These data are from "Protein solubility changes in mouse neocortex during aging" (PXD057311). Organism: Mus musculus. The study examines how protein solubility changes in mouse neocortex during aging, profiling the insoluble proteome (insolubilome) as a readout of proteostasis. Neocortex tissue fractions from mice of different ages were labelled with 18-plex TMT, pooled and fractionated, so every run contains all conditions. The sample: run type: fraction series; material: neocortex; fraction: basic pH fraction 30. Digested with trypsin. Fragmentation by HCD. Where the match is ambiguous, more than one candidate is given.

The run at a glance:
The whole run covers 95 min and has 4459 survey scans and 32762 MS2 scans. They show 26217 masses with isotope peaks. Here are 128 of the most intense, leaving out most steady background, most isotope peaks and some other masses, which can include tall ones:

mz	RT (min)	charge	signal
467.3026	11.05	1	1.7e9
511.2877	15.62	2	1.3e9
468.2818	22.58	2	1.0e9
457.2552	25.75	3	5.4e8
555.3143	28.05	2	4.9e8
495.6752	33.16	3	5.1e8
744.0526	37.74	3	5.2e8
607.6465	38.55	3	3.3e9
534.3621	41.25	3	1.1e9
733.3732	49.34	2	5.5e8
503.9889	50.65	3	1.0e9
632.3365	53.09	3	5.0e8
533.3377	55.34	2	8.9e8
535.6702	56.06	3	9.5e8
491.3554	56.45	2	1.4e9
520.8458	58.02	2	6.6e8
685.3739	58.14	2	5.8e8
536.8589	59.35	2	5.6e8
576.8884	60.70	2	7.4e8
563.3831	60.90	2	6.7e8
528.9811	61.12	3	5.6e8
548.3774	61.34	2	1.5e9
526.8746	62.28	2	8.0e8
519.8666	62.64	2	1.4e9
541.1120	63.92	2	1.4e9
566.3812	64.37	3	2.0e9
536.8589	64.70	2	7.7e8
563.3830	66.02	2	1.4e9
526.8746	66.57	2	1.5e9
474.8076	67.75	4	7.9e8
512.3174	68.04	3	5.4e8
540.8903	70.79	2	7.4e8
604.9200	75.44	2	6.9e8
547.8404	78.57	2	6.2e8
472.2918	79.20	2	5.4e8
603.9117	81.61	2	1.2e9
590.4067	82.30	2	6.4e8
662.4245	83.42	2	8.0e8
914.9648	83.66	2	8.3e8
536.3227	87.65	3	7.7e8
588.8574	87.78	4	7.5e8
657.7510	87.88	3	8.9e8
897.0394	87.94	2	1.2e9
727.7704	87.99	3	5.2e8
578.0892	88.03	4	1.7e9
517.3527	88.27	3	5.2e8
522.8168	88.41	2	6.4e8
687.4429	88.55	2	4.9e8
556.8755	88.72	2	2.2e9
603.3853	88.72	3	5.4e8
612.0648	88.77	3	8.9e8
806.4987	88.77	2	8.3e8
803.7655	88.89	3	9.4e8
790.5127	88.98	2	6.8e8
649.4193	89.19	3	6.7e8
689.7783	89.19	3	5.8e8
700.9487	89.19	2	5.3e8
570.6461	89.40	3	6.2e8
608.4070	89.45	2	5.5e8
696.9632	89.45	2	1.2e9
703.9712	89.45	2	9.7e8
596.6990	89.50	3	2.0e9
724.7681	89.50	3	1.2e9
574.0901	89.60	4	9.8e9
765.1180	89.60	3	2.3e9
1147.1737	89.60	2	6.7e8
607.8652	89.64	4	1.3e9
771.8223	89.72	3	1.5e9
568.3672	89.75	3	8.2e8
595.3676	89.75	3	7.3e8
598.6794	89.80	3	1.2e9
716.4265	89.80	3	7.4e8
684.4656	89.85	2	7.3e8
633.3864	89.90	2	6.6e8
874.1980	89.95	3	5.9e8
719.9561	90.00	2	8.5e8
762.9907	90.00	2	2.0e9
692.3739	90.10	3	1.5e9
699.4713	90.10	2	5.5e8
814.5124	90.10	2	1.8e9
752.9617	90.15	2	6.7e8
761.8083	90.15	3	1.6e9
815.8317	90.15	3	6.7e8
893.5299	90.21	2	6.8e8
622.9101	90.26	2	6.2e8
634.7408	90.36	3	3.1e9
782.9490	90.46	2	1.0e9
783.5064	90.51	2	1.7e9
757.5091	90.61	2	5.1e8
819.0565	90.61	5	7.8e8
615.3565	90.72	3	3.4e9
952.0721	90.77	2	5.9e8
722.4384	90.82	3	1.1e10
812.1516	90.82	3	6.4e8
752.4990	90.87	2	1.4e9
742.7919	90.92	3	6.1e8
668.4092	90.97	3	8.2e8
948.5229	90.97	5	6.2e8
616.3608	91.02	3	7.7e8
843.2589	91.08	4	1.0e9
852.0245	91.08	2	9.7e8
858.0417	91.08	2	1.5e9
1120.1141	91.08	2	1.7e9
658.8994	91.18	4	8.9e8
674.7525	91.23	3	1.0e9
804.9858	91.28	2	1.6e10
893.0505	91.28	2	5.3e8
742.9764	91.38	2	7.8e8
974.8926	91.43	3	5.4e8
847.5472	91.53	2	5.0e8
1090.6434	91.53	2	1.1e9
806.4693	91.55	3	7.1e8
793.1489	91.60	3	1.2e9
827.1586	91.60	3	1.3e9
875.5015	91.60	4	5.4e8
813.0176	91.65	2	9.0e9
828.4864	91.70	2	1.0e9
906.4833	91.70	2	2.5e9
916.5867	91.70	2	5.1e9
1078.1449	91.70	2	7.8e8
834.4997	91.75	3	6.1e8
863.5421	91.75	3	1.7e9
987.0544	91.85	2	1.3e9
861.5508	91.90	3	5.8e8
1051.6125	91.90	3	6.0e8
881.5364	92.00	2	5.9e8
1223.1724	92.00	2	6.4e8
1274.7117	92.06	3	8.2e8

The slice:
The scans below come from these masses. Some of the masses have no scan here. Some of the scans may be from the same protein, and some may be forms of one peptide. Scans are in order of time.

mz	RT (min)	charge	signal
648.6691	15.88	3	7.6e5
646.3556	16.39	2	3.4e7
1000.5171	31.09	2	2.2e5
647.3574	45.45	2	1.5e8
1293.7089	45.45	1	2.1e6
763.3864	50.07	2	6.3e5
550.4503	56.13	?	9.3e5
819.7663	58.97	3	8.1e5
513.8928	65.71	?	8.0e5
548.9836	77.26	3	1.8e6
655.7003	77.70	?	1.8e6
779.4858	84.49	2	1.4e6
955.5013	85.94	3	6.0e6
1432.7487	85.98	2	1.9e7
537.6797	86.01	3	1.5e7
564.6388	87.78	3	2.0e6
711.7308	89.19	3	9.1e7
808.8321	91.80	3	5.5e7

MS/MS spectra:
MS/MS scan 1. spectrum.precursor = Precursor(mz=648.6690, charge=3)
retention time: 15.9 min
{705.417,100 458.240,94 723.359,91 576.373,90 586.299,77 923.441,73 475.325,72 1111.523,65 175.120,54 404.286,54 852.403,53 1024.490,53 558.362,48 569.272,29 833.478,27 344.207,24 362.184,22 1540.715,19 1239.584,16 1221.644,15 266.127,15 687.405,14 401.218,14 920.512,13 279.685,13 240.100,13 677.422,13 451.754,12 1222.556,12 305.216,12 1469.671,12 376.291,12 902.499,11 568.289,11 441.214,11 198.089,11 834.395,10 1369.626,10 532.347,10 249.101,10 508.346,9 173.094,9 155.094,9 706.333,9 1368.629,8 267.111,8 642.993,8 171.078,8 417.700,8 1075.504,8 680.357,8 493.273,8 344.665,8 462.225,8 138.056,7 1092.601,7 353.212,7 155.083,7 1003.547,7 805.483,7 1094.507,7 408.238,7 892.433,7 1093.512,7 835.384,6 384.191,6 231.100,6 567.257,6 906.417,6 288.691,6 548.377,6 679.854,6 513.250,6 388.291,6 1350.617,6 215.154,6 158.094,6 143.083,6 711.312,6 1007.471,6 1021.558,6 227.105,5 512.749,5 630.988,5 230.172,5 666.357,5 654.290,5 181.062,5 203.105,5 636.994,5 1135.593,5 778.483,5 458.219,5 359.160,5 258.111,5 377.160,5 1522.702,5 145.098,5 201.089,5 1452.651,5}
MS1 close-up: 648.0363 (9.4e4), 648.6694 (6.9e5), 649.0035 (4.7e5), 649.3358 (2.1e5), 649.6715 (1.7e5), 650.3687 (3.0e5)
Hits: {"[TMTpro]-VATEQSTAEHQGPER": "confident"}
Source protein: RIKEN cDNA 2900026A02 gene (2900026A02Rik, A0A1B0GR85)
Marked peaks: int. AT-CO = 145.098, int. GP = 155.083, y(1)-NH3 = 158.094, int. AT = 173.094, y(1) = 175.120, int. AE = 201.089, int. TE-CO = 203.105, int. PE = 227.105, int. TE = 231.100, int. EQ-H2O = 240.100, int. EH-H2O = 249.101, int. EQ = 258.111, int. HQ = 266.127, int. EH = 267.111, intact tag = 305.216, int. TEQ = 359.160, y(6)++ = 362.184, a(1) = 376.291, y(3)-NH3 = 384.191, y(3) = 401.218, b(1) = 404.286, y(7)-H2O++ = 417.700, y(4)-NH3 = 441.214, y(4) = 458.240, y(8)++ = 462.225, b(2) = 475.325, y(9)++ = 512.749, y(9)++ isotope = 513.250, a(3) = 548.377, b(3)-H2O = 558.362, y(5)-H2O = 568.289, y(5)-NH3 = 569.272, b(3) = 576.373, y(5) = 586.299, p-NH3+++ = 642.993, a(4) = 677.422, b(10)++ = 679.854, b(10)++ isotope = 680.357, b(4)-H2O = 687.405, b(4) = 705.417, y(6)-NH3 = 706.333, y(6) = 723.359, a(5) = 805.483, b(5) = 833.478, y(7)-H2O = 834.395, y(7)-NH3 = 835.384, y(7) = 852.403, b(6)-H2O = 902.499, y(8)-NH3 = 906.417, b(6) = 920.512, y(8) = 923.441, b(7)-H2O = 1003.547, y(9)-NH3 = 1007.471, b(7) = 1021.558, y(9) = 1024.490, b(8) = 1092.601, y(10)-H2O = 1093.512, y(10)-NH3 = 1094.507, y(10) = 1111.523, b(9) = 1221.644, y(11)-NH3 = 1222.556, y(11) = 1239.584, y(12)-H2O = 1350.617, y(12) = 1368.629, y(12) isotope = 1369.626, y(13)-NH3 = 1452.651, y(13) = 1469.671, y(14)-H2O = 1522.702, y(14) = 1540.715

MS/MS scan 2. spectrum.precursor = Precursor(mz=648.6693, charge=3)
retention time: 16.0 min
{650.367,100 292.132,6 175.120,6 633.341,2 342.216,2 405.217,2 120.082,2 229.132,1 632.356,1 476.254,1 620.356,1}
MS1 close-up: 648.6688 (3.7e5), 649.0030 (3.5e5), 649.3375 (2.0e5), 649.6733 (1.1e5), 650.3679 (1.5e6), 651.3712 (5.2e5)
Hits: {"[TMTpro]-VATEQSTAEHQGPER": "tentative"}
Source protein: RIKEN cDNA 2900026A02 gene (2900026A02Rik, A0A1B0GR85), if the peptide is right
Marked peaks: y(1) = 175.120

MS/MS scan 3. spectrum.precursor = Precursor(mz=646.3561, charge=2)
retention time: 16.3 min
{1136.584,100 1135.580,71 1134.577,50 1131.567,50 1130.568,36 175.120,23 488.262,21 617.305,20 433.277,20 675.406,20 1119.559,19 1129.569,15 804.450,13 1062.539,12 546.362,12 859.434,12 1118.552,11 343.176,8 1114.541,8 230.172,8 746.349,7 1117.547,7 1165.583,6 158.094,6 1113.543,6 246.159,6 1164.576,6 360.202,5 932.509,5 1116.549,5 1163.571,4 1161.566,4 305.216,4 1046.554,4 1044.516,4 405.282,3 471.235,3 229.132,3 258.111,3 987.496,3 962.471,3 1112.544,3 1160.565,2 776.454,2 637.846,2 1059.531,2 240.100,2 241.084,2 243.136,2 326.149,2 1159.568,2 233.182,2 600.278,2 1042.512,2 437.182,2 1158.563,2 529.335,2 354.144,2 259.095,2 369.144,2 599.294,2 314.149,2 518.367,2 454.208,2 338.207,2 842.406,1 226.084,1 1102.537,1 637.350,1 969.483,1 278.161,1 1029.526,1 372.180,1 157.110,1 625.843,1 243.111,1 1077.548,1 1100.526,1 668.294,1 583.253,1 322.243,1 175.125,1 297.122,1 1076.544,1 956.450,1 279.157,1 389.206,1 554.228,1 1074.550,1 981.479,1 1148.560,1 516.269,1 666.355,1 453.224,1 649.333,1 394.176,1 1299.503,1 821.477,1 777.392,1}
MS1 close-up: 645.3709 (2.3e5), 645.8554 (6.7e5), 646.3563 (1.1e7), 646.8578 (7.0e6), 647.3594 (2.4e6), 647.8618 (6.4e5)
Hits: {"[TMTpro]-QLEEQNAR": "confident"}
Source protein: Dynactin subunit 1 (Dctn1, O08788)
Marked peaks: y(1)-H2O = 157.110, y(1)-NH3 = 158.094, y(1) = 175.120, y(2)-NH3 = 229.132, y(2) = 246.159, intact tag = 305.216, int. QNA = 314.149, y(3)-NH3 = 343.176, y(3) = 360.202, int. LEE = 372.180, a(1) = 405.282, b(1) = 433.277, y(4)-NH3 = 471.235, y(4) = 488.262, a(2) = 518.367, b(2)-NH3 = 529.335, b(2) = 546.362, y(5)-H2O = 599.294, y(5)-NH3 = 600.278, y(5) = 617.305, p-H2O++ = 637.350, p-NH3++ = 637.846, b(3) = 675.406, y(6) = 746.349, a(4) = 776.454, b(4) = 804.450, y(7)-NH3 = 842.406, y(7) = 859.434, b(5) = 932.509, b(6)-NH3 = 1029.526, b(6) = 1046.554

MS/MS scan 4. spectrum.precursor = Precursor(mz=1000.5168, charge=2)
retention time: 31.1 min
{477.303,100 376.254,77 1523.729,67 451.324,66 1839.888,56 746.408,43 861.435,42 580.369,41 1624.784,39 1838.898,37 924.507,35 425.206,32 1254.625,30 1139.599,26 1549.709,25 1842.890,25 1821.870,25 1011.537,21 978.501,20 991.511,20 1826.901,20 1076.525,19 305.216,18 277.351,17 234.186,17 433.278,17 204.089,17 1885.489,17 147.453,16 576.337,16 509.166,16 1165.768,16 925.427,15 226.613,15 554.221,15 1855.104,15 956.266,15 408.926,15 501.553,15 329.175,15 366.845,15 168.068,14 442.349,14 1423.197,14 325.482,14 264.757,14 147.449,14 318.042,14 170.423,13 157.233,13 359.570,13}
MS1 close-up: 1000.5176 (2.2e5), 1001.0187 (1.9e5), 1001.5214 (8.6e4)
Hits: {"[TMTpro]-ATPGDDQSSQEEK[TMTpro]": "confident"}
Source protein: RIKEN cDNA 2900026A02 gene (2900026A02Rik, A0A1B0GR85)
Marked peaks: intact tag = 305.216, b(1) = 376.254, y(1) = 451.324, b(2) = 477.303, y(2) = 580.369, b(5) = 746.408, b(6) = 861.435, y(5) = 924.507, p-H2O++ = 991.511, y(6) = 1011.537, b(8) = 1076.525, y(7) = 1139.599, y(8) = 1254.625, y(11) = 1523.729, b(12) = 1549.709, y(12) = 1624.784

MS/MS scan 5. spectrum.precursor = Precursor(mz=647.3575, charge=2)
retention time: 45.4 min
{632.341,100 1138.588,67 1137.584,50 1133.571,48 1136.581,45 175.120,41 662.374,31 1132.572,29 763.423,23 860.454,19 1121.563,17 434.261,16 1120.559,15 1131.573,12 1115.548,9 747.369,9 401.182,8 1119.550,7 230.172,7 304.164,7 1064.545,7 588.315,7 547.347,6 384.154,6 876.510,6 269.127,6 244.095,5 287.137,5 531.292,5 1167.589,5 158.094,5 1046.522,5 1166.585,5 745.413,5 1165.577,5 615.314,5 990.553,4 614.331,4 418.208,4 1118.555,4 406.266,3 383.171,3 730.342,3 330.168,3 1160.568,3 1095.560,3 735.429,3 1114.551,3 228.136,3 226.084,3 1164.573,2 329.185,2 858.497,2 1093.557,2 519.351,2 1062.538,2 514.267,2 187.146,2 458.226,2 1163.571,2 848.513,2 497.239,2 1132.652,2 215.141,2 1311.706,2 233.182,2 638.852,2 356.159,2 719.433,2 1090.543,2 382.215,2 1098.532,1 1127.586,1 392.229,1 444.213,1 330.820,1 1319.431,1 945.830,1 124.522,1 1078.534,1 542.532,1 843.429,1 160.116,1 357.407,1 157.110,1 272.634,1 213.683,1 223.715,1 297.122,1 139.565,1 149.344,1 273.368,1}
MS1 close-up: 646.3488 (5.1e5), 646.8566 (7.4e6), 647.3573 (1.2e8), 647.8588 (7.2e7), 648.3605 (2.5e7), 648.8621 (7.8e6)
Hits: {"[TMTpro]-EIDTLNER": "confident"}
Source protein: WD repeat-containing protein 37 (Wdr37, Q8CBE3)
Marked peaks: y(1)-H2O = 157.110, y(1)-NH3 = 158.094, y(1) = 175.120, int. TL-CO = 187.146, int. TL = 215.141, int. NE-H2O = 226.084, int. LN = 228.136, int. NE = 244.095, y(2)-NH3 = 287.137, y(2) = 304.164, int. TLN = 329.185, int. IDT = 330.168, y(3)-NH3 = 401.182, a(1) = 406.266, y(3) = 418.208, b(1) = 434.261, int. DTLN = 444.213, int. TLNE = 458.226, y(4)-NH3 = 514.267, a(2) = 519.351, y(4) = 531.292, b(2) = 547.347, y(5)-H2O = 614.331, y(5)-NH3 = 615.314, y(5) = 632.341, b(3) = 662.374, y(6)-NH3 = 730.342, a(4) = 735.429, b(4)-H2O = 745.413, y(6) = 747.369, b(4) = 763.423, y(7)-NH3 = 843.429, a(5) = 848.513, b(5)-H2O = 858.497, y(7) = 860.454, b(5) = 876.510, b(6) = 990.553

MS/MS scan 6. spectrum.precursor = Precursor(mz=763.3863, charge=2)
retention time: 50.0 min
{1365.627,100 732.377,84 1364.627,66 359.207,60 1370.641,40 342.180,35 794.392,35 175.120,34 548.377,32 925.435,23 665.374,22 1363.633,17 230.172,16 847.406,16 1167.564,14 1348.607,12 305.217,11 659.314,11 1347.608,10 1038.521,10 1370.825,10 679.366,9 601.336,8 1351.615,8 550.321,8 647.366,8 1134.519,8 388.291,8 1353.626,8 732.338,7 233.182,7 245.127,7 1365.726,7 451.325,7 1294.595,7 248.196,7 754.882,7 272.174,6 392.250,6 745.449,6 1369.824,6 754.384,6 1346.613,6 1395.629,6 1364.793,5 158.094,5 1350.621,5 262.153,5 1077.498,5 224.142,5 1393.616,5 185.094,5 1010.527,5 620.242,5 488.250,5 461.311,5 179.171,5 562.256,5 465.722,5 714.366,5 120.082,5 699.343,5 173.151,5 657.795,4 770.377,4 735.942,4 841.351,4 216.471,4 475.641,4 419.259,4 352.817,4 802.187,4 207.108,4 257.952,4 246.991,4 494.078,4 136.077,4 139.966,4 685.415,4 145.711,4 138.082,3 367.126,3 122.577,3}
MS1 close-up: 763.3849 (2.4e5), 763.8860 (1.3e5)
Hits: {"[TMTpro]-SGTEDMLEPSR": "confident"}
Source protein: RIKEN cDNA 2900026A02 gene (2900026A02Rik, A0A1B0GR85)
Marked peaks: y(1)-NH3 = 158.094, y(1) = 175.120, int. PS = 185.094, y(2)-NH3 = 245.127, y(2) = 262.153, intact tag = 305.217, y(3)-NH3 = 342.180, y(3) = 359.207, b(1) = 392.250, y(4) = 488.250, b(3) = 550.321, y(5) = 601.336, b(4) = 679.366, y(6)-H2O = 714.366, y(6) = 732.377, p-H2O++ = 754.384, p-H2O++ isotope = 754.882, b(5) = 794.392, y(7) = 847.406, b(6) = 925.435, a(7) = 1010.527, b(7) = 1038.521, y(9) = 1077.498, y(10) = 1134.519, b(8) = 1167.564

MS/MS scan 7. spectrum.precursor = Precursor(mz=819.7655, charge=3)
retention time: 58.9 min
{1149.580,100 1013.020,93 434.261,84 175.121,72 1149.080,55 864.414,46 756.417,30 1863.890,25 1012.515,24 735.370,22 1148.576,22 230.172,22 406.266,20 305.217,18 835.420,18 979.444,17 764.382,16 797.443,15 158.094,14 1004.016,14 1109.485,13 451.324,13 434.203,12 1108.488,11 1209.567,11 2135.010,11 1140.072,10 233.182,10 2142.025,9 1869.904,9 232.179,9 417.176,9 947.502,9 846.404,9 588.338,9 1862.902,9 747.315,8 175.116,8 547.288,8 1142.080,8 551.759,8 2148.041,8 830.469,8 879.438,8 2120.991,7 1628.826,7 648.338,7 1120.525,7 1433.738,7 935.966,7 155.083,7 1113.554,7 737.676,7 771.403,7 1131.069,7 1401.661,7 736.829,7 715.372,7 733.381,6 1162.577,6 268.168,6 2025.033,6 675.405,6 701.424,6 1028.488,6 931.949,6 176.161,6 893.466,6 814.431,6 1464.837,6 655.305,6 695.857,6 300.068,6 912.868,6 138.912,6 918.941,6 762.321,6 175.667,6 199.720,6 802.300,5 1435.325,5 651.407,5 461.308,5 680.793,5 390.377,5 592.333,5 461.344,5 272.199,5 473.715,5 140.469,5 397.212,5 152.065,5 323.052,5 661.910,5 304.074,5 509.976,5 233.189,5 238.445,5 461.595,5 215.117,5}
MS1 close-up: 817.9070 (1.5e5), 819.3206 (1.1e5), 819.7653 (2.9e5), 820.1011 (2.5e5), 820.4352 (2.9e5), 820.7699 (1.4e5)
Hits: {"[TMTpro]-EPGLESK[TMTpro]EDESTISGDR": "confident"}
Source protein: Myosin phosphatase Rho-interacting protein (Mprip, P97434)
Marked peaks: y(1)-NH3 = 158.094, y(1) = 175.121, int. PGL = 268.168, intact tag = 305.217, int. PGLE = 397.212, a(1) = 406.266, y(4)-NH3 = 417.176, y(4) = 434.203, b(1) = 434.261, y(5) = 547.288, b(3) = 588.338, y(6) = 648.338, b(7)++ = 675.405, b(4) = 701.424, y(7) = 735.370, b(9)++ = 797.443, b(5) = 830.469, y(8)-H2O = 846.404, y(8) = 864.414, b(12)-NH3++ = 947.502, y(9) = 979.444, y(16)++ = 1012.515, y(10) = 1108.488, y(10) isotope = 1109.485, b(16)++ = 1142.080

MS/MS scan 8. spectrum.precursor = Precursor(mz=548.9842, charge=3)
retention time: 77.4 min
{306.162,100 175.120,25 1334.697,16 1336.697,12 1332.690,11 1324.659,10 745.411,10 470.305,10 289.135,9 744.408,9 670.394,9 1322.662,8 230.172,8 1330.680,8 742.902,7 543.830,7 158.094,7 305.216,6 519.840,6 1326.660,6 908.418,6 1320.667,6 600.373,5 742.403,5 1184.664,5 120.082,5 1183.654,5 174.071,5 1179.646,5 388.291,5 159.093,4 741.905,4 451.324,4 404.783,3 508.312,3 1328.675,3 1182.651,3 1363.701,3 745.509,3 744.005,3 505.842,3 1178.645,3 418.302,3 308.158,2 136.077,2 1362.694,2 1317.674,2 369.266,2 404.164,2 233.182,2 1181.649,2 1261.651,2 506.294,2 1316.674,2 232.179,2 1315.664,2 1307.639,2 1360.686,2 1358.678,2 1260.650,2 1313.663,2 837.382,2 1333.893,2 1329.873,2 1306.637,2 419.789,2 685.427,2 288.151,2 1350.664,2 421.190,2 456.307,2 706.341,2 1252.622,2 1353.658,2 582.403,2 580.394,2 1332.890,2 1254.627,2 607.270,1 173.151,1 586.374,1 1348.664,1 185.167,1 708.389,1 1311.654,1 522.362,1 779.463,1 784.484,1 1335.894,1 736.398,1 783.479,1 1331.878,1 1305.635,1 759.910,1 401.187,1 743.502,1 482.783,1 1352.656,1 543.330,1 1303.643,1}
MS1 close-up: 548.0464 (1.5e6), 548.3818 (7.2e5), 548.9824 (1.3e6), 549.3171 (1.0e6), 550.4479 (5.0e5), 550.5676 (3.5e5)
Hits: {"[TMTpro]-K[TMTpro]AMVWDMR": "confident"}
Source protein: Guanine nucleotide-binding protein subunit beta-5 (Gnb5, P62881)
Marked peaks: y(1)-NH3 = 158.094, imm W = 159.093, y(1) = 175.120, y(2)-H2O = 288.151, y(2)-NH3 = 289.135, intact tag = 305.216, y(2) = 306.162, b(1)++ = 369.266, int. VWD = 401.187, y(3)-NH3 = 404.164, b(2)++ = 404.783, y(3) = 421.190, b(3)++ = 470.305, b(4)++ = 519.840, y(4) = 607.270, b(6)++ = 670.394, y(5) = 706.341, y(6) = 837.382, y(7) = 908.418

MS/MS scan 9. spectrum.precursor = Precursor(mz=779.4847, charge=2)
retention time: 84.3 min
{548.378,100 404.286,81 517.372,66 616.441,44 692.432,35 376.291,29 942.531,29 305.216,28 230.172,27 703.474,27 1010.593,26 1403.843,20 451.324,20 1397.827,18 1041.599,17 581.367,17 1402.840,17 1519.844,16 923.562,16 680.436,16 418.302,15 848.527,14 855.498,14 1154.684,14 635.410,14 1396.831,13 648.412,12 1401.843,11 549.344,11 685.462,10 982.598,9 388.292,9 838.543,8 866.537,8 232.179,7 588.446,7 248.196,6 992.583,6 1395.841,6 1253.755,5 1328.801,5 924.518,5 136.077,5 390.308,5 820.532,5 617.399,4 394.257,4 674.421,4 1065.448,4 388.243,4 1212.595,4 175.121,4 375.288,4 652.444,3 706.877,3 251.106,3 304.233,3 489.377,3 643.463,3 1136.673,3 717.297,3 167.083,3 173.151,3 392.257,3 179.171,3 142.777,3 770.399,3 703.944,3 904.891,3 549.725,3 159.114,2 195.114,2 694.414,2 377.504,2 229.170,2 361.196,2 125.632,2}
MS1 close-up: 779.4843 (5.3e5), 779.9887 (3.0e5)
Hits: {"[TMTpro]-VLVSYGSPK[TMTpro]": "confident"}
Source protein: A kinase anchor protein 11 (Akap11, E9Q777)
Marked peaks: imm Y = 136.077, int. SY = 251.106, intact tag = 305.216, a(1) = 376.291, b(1) = 404.286, y(1) = 451.324, a(2) = 489.377, b(2) = 517.372, y(2) = 548.378, a(3) = 588.446, b(3) = 616.441, y(3)-H2O = 617.399, y(3) = 635.410, y(4)-H2O = 674.421, b(4)-H2O = 685.462, y(4) = 692.432, b(4) = 703.474, a(5) = 838.543, b(5)-H2O = 848.527, y(5) = 855.498, b(5) = 866.537, b(6) = 923.562, y(6)-H2O = 924.518, y(6) = 942.531, a(7) = 982.598, b(7)-H2O = 992.583, b(7) = 1010.593, y(7) = 1041.599, y(8)-H2O = 1136.673, y(8) = 1154.684

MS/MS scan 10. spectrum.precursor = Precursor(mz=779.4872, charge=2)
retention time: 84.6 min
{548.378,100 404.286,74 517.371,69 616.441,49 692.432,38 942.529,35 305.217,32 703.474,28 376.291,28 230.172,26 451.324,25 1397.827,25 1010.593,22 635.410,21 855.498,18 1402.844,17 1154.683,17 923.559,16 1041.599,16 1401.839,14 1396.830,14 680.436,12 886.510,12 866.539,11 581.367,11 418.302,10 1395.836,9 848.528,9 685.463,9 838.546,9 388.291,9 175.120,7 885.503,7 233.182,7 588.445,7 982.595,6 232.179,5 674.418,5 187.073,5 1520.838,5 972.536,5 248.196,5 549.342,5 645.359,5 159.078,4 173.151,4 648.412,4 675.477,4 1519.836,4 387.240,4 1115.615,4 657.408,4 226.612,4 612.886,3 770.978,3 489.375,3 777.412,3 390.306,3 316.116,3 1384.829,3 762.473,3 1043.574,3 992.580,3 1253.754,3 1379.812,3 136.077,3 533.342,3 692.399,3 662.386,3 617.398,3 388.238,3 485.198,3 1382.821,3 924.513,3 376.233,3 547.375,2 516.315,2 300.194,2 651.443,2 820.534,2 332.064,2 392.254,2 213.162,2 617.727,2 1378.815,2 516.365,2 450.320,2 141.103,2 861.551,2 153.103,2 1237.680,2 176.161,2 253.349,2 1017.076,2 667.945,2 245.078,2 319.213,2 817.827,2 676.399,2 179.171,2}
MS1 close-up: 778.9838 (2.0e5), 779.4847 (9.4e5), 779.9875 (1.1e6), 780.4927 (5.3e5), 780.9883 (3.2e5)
The same precursor as scan 9 and at about the same time. The peaks in common include that scan's y(1), y(2), y(3), y(4), y(5), y(6), y(7) and y(8).
Hits: {"[TMTpro]-VLVSYGSPK[TMTpro]": "confident"}
Source protein: A kinase anchor protein 11 (Akap11, E9Q777)
Marked peaks: imm Y = 136.077, int. LV = 213.162, int. LVS = 300.194, intact tag = 305.217, a(1) = 376.291, b(1) = 404.286, y(1) = 451.324, a(2) = 489.375, b(2) = 517.371, y(2) = 548.378, a(3) = 588.445, b(3) = 616.441, y(3)-H2O = 617.398, y(3) = 635.410, y(4)-H2O = 674.418, a(4) = 675.477, b(4)-H2O = 685.463, y(4) = 692.432, b(4) = 703.474, p-NH3++ = 770.978, a(5) = 838.546, b(5)-H2O = 848.528, y(5) = 855.498, b(5) = 866.539, b(6) = 923.559, y(6)-H2O = 924.513, y(6) = 942.529, a(7) = 982.595, b(7)-H2O = 992.580, b(7) = 1010.593, y(7) = 1041.599, y(8) = 1154.683

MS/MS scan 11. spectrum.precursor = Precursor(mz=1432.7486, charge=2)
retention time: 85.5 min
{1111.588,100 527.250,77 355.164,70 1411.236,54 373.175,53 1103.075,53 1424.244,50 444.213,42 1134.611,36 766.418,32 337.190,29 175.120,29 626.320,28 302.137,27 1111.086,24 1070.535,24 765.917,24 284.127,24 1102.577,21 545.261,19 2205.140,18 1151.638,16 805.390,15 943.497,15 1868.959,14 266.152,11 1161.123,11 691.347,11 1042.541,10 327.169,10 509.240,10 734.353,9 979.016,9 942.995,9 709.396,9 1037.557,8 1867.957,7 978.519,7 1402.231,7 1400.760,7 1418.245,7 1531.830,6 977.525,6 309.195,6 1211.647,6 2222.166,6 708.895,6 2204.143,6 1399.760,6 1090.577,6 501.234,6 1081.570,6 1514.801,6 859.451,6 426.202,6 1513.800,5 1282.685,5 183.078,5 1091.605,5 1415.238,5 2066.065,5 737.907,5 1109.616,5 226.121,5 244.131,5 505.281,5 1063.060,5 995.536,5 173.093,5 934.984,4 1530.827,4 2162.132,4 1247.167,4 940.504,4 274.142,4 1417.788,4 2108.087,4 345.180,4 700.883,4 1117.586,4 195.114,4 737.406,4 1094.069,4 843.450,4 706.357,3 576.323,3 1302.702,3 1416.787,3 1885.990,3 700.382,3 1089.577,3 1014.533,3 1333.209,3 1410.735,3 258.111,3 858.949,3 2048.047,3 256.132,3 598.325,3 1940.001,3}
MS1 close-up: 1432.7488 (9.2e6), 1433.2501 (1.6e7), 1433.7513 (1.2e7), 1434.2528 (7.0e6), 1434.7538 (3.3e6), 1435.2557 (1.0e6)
Hits: {"[Acetyl]-SATAATVPPAAPAGEGGPPAPPPNLTSNRR": "fairly confident"}
Source protein: Vesicle-associated membrane protein 2 (Vamp2, P63044)
Marked peaks: a(2) = 173.093, y(1) = 175.120, b(2)-H2O = 183.078, int. PP = 195.114, int. PAG = 226.121, int. ATA = 244.131, int. AGE = 258.111, int. PPA = 266.152, a(3) = 274.142, b(3)-H2O = 284.127, b(3) = 302.137, int. PPAA = 337.190, a(4) = 345.180, b(4)-H2O = 355.164, b(4) = 373.175, b(5)-H2O = 426.202, b(5) = 444.213, int. PPAAPA = 505.281, b(6)-H2O = 527.250, b(6) = 545.261, b(7)-H2O = 626.320, y(15)++ = 765.917, y(15)++ isotope = 766.418, y(7)-NH3 = 843.450, y(17)++ = 858.949, y(17)++ isotope = 859.451, y(8)-NH3 = 940.504, y(19)++ = 942.995, y(19)++ isotope = 943.497, y(20)++ = 978.519, y(20)++ isotope = 979.016, y(9)-NH3 = 1037.557, y(23)-NH3++ = 1102.577, y(23)-NH3++ isotope = 1103.075, y(23)++ = 1111.086, y(10)-NH3 = 1134.611, y(10) = 1151.638, y(12)-NH3 = 1302.702, y(13)-NH3 = 1399.760, y(13)-NH3 isotope = 1400.760, y(13) = 1416.787, y(13) isotope = 1417.788, p-NH3++ = 1424.244, y(15)-NH3 = 1513.800, y(15)-NH3 isotope = 1514.801, y(15) = 1530.827, y(15) isotope = 1531.830, y(19)-NH3 = 1867.957, y(19)-NH3 isotope = 1868.959, y(23)-NH3 = 2204.143

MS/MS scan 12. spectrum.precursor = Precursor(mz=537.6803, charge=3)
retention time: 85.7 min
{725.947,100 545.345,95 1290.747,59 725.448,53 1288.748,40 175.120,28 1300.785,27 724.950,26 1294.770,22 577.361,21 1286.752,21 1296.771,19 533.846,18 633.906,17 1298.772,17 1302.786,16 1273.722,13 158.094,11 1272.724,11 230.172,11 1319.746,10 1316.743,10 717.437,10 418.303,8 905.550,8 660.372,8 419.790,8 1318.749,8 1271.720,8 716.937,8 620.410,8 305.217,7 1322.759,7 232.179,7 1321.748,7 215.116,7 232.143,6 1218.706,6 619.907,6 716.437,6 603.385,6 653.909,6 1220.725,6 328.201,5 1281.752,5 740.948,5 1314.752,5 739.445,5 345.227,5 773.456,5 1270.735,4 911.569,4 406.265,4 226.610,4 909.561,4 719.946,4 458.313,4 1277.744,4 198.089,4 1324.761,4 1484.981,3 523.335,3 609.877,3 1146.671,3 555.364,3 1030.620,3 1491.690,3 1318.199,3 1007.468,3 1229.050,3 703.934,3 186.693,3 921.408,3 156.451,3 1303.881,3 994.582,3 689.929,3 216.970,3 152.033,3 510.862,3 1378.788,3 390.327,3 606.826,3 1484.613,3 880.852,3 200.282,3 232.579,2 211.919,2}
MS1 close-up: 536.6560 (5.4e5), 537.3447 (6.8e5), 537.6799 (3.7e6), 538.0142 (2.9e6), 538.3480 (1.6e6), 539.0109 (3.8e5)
Hits: {"[TMTpro]-TK[TMTpro]IDSLLGR": "confident"}
Source protein: RNA-binding Raly-like protein (Ralyl, Q8BTF8)
Marked peaks: y(1)-NH3 = 158.094, y(1) = 175.120, y(2)-NH3 = 215.116, y(2) = 232.143, intact tag = 305.217, y(3)-NH3 = 328.201, y(3) = 345.227, b(1) = 406.265, b(2)++ = 419.790, y(4) = 458.313, b(4)++ = 533.846, y(5) = 545.345, b(5)++ = 577.361, y(8)++ = 603.385, b(6)++ = 633.906, y(6) = 660.372, y(7) = 773.456

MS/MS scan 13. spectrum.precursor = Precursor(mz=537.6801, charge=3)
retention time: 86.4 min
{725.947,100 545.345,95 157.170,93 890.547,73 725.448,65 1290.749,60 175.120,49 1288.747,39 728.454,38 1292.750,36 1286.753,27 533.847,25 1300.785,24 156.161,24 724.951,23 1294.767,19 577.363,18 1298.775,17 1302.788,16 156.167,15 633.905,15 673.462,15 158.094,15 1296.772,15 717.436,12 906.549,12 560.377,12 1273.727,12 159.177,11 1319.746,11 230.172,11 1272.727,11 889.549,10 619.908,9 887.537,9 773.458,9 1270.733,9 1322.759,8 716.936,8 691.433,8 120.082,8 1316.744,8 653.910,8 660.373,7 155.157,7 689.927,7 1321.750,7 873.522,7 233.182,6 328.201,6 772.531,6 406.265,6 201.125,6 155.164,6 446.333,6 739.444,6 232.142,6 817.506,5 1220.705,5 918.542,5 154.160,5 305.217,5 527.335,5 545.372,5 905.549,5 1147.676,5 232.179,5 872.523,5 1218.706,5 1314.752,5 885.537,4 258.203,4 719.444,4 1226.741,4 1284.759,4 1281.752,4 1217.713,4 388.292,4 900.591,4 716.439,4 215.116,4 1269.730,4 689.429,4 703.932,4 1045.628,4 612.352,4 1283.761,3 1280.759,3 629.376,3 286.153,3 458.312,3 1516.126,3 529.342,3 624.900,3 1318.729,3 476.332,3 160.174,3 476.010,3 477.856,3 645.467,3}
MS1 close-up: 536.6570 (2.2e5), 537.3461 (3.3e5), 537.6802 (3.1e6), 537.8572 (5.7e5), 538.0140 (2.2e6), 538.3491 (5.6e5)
The same precursor as scan 12. Recurring here: that scan's b(5)++, b(6)++, y(1), y(2), y(4), y(5), y(6) and y(7).
Hits: {"[TMTpro]-TK[TMTpro]IDSLLGR": "confident"}
Source protein: RNA-binding Raly-like protein (Ralyl, Q8BTF8)
Marked peaks: y(1)-NH3 = 158.094, y(1) = 175.120, y(2)-NH3 = 215.116, y(2) = 232.142, intact tag = 305.217, y(3)-NH3 = 328.201, b(1) = 406.265, y(4) = 458.312, b(3)++ = 476.332, y(5)-H2O = 527.335, b(4)++ = 533.847, y(5) = 545.345, b(5)++ = 577.363, b(6)-H2O++ = 624.900, b(6)++ = 633.905, y(6) = 660.373, y(7) = 773.458

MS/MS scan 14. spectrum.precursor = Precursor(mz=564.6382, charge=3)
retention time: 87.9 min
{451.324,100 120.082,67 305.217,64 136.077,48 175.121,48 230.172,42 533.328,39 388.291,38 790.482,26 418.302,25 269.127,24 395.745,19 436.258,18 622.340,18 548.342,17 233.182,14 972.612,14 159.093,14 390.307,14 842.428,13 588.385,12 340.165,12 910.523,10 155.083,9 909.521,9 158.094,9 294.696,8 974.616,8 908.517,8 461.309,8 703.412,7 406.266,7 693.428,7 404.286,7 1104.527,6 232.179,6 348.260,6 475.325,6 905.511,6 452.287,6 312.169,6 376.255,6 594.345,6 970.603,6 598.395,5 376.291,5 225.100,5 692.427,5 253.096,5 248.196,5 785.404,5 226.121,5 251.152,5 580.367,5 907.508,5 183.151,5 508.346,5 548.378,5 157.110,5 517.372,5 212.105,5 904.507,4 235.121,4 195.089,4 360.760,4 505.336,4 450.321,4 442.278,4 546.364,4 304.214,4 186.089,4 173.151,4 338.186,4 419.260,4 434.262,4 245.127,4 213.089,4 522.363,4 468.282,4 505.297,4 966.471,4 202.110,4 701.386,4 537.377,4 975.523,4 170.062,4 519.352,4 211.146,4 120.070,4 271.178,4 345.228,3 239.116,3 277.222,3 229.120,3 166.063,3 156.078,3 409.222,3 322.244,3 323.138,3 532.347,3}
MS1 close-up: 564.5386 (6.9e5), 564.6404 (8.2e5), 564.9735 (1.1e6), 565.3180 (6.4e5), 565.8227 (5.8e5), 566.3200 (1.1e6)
Hits: {"[TMTpro]-MWYGFDHK[TMTpro]": "confident"}
Source protein: Sodium/hydrogen exchanger 9 (Slc9a9, Q8BZ00)
Marked peaks: imm F = 120.082, imm Y = 136.077, imm W = 159.093, y(2)++ = 294.696, intact tag = 305.217, b(1) = 436.258, y(1) = 451.324, y(2) = 588.385, a(2) = 594.345, b(2) = 622.340, y(3) = 703.412, b(3) = 785.404, b(4) = 842.428, y(5) = 907.508, b(6) = 1104.527

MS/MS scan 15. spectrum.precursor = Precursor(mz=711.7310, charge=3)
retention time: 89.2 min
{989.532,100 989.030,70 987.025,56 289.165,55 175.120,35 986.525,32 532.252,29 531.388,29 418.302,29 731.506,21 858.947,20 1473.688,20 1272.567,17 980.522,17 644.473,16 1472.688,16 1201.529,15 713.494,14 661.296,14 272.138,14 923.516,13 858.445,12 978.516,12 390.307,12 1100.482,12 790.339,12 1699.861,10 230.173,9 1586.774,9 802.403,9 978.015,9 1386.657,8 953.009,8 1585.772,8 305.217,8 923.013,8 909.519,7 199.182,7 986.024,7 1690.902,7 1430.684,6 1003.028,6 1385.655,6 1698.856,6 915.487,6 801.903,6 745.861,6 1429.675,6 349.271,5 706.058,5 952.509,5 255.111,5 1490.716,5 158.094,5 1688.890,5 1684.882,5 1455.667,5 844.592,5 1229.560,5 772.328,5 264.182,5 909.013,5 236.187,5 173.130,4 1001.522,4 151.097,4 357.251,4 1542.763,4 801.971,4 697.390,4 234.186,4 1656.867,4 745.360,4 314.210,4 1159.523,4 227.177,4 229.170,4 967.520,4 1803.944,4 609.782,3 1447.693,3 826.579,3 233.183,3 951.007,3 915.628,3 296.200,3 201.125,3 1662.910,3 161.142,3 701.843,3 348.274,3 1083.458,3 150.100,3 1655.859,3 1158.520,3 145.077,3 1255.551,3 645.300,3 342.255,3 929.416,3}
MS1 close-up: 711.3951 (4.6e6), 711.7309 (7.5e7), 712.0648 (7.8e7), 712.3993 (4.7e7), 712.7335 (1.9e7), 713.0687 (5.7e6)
Hits: {"[TMTpro]-ILISLATGNREEGGENR": "confident"}
Source protein: Annexin A6 (Anxa6, P14824)
Marked peaks: y(1)-NH3 = 158.094, int. IS-CO = 173.130, y(1) = 175.120, int. LI-CO = 199.182, int. IS = 201.125, int. LI = 227.177, y(2)-NH3 = 272.138, y(2) = 289.165, int. LIS-H2O = 296.200, intact tag = 305.217, int. LIS = 314.210, a(1) = 390.307, b(1) = 418.302, b(2) = 531.388, y(5) = 532.252, y(11)++ = 609.782, b(3) = 644.473, y(12)++ = 645.300, y(6) = 661.296, y(13)++ = 701.843, p-NH3+++ = 706.058, b(4)-H2O = 713.494, b(4) = 731.506, y(14)++ = 745.360, y(14)++ isotope = 745.861, y(7)-H2O = 772.328, y(7) = 790.339, y(15)++ = 801.903, y(15)++ isotope = 802.403, b(5)-H2O = 826.579, b(5) = 844.592, y(16)++ = 858.445, y(16)++ isotope = 858.947, b(6) = 915.628, b(15)++ = 923.013, b(15)++ isotope = 923.516, y(8)-NH3 = 929.416, y(10)-NH3 = 1100.482, y(11)-NH3 = 1201.529, y(12)-NH3 = 1272.567, y(13)-NH3 = 1385.655, y(13)-NH3 isotope = 1386.657, y(14)-NH3 = 1472.688, y(14)-NH3 isotope = 1473.688, y(15)-NH3 = 1585.772, y(15)-NH3 isotope = 1586.774, y(16)-NH3 = 1698.856, y(16)-NH3 isotope = 1699.861

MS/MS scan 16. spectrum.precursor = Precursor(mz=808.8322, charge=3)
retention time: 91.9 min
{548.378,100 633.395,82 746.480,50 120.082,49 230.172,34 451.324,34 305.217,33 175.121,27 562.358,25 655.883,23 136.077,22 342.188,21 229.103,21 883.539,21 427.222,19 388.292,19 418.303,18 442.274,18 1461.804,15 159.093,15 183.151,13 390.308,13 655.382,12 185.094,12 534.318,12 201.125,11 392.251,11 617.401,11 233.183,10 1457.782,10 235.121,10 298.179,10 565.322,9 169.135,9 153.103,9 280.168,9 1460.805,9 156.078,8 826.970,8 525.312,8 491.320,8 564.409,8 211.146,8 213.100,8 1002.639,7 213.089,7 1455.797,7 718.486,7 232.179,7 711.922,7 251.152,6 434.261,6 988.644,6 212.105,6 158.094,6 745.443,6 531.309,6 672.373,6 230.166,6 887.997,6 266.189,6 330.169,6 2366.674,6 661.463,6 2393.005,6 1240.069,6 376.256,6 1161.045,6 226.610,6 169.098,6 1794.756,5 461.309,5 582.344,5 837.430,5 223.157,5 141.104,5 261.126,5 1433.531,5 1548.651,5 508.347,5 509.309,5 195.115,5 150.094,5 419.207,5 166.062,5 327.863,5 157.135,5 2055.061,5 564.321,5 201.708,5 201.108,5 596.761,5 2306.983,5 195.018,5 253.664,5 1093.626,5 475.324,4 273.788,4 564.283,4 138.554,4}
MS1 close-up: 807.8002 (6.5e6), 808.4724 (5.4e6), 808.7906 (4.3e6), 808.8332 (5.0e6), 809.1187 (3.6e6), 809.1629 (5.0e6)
Hits: {"[TMTpro]-SVAAIHPSLEIPMLIPK[TMTpro]": "confident"}
Source protein: Phosphoribosyl pyrophosphate synthase-associated protein 2 (Prpsap2, Q8R574)
Marked peaks: int. PSL-H2O = 280.168, int. PSL = 298.179, intact tag = 305.217, int. SLE = 330.169, int. IPM = 342.188, b(1) = 392.251, int. PSLE = 427.222, b(6)++ = 442.274, y(1) = 451.324, b(2) = 491.320, b(8)-H2O++ = 525.312, b(8)++ = 534.318, y(2) = 548.378, b(3) = 562.358, b(4) = 633.395, b(10)++ = 655.382, y(3) = 661.463, b(11)++ = 711.922, a(5) = 718.486, b(5) = 746.480, b(6) = 883.539, y(6) = 1002.639

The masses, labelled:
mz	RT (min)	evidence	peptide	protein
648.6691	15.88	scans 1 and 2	[TMTpro]-VATEQSTAEHQGPER	RIKEN cDNA 2900026A02 gene (A0A1B0GR85)
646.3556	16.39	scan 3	[TMTpro]-QLEEQNAR	Dctn1
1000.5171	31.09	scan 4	[TMTpro]-ATPGDDQSSQEEK[TMTpro]	RIKEN cDNA 2900026A02 gene (A0A1B0GR85)
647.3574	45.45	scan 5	[TMTpro]-EIDTLNER	Wdr37
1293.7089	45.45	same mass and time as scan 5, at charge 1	[TMTpro]-EIDTLNER	Wdr37
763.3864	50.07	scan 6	[TMTpro]-SGTEDMLEPSR	RIKEN cDNA 2900026A02 gene (A0A1B0GR85)
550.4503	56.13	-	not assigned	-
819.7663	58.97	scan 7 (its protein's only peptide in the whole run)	[TMTpro]-EPGLESK[TMTpro]EDESTISGDR	Mprip (rests on one peptide)
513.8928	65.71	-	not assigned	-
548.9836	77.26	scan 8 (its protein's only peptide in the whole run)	[TMTpro]-K[TMTpro]AMVWDMR	Gnb5 (rests on one peptide)
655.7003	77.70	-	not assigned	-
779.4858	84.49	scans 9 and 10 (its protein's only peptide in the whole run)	[TMTpro]-VLVSYGSPK[TMTpro]	Akap11 (rests on one peptide)
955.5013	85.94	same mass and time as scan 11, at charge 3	[Acetyl]-SATAATVPPAAPAGEGGPPAPPPNLTSNRR	Vamp2
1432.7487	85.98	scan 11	[Acetyl]-SATAATVPPAAPAGEGGPPAPPPNLTSNRR	Vamp2
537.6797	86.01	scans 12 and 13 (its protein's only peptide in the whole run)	[TMTpro]-TK[TMTpro]IDSLLGR	Ralyl (rests on one peptide)
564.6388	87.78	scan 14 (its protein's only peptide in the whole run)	[TMTpro]-MWYGFDHK[TMTpro]	Slc9a9 (rests on one peptide)
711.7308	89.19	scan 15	[TMTpro]-ILISLATGNREEGGENR	Anxa6
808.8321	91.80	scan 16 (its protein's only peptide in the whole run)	[TMTpro]-SVAAIHPSLEIPMLIPK[TMTpro]	Prpsap2 (rests on one peptide)

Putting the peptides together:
- Scans 1, 4 and 6: 3 peptides of RIKEN cDNA 2900026A02 gene (2900026A02Rik, A0A1B0GR85). These scans cover residues 305-319, 376-388 and 1018-1028 of its 1767 residues. Scan 2 may belong here too.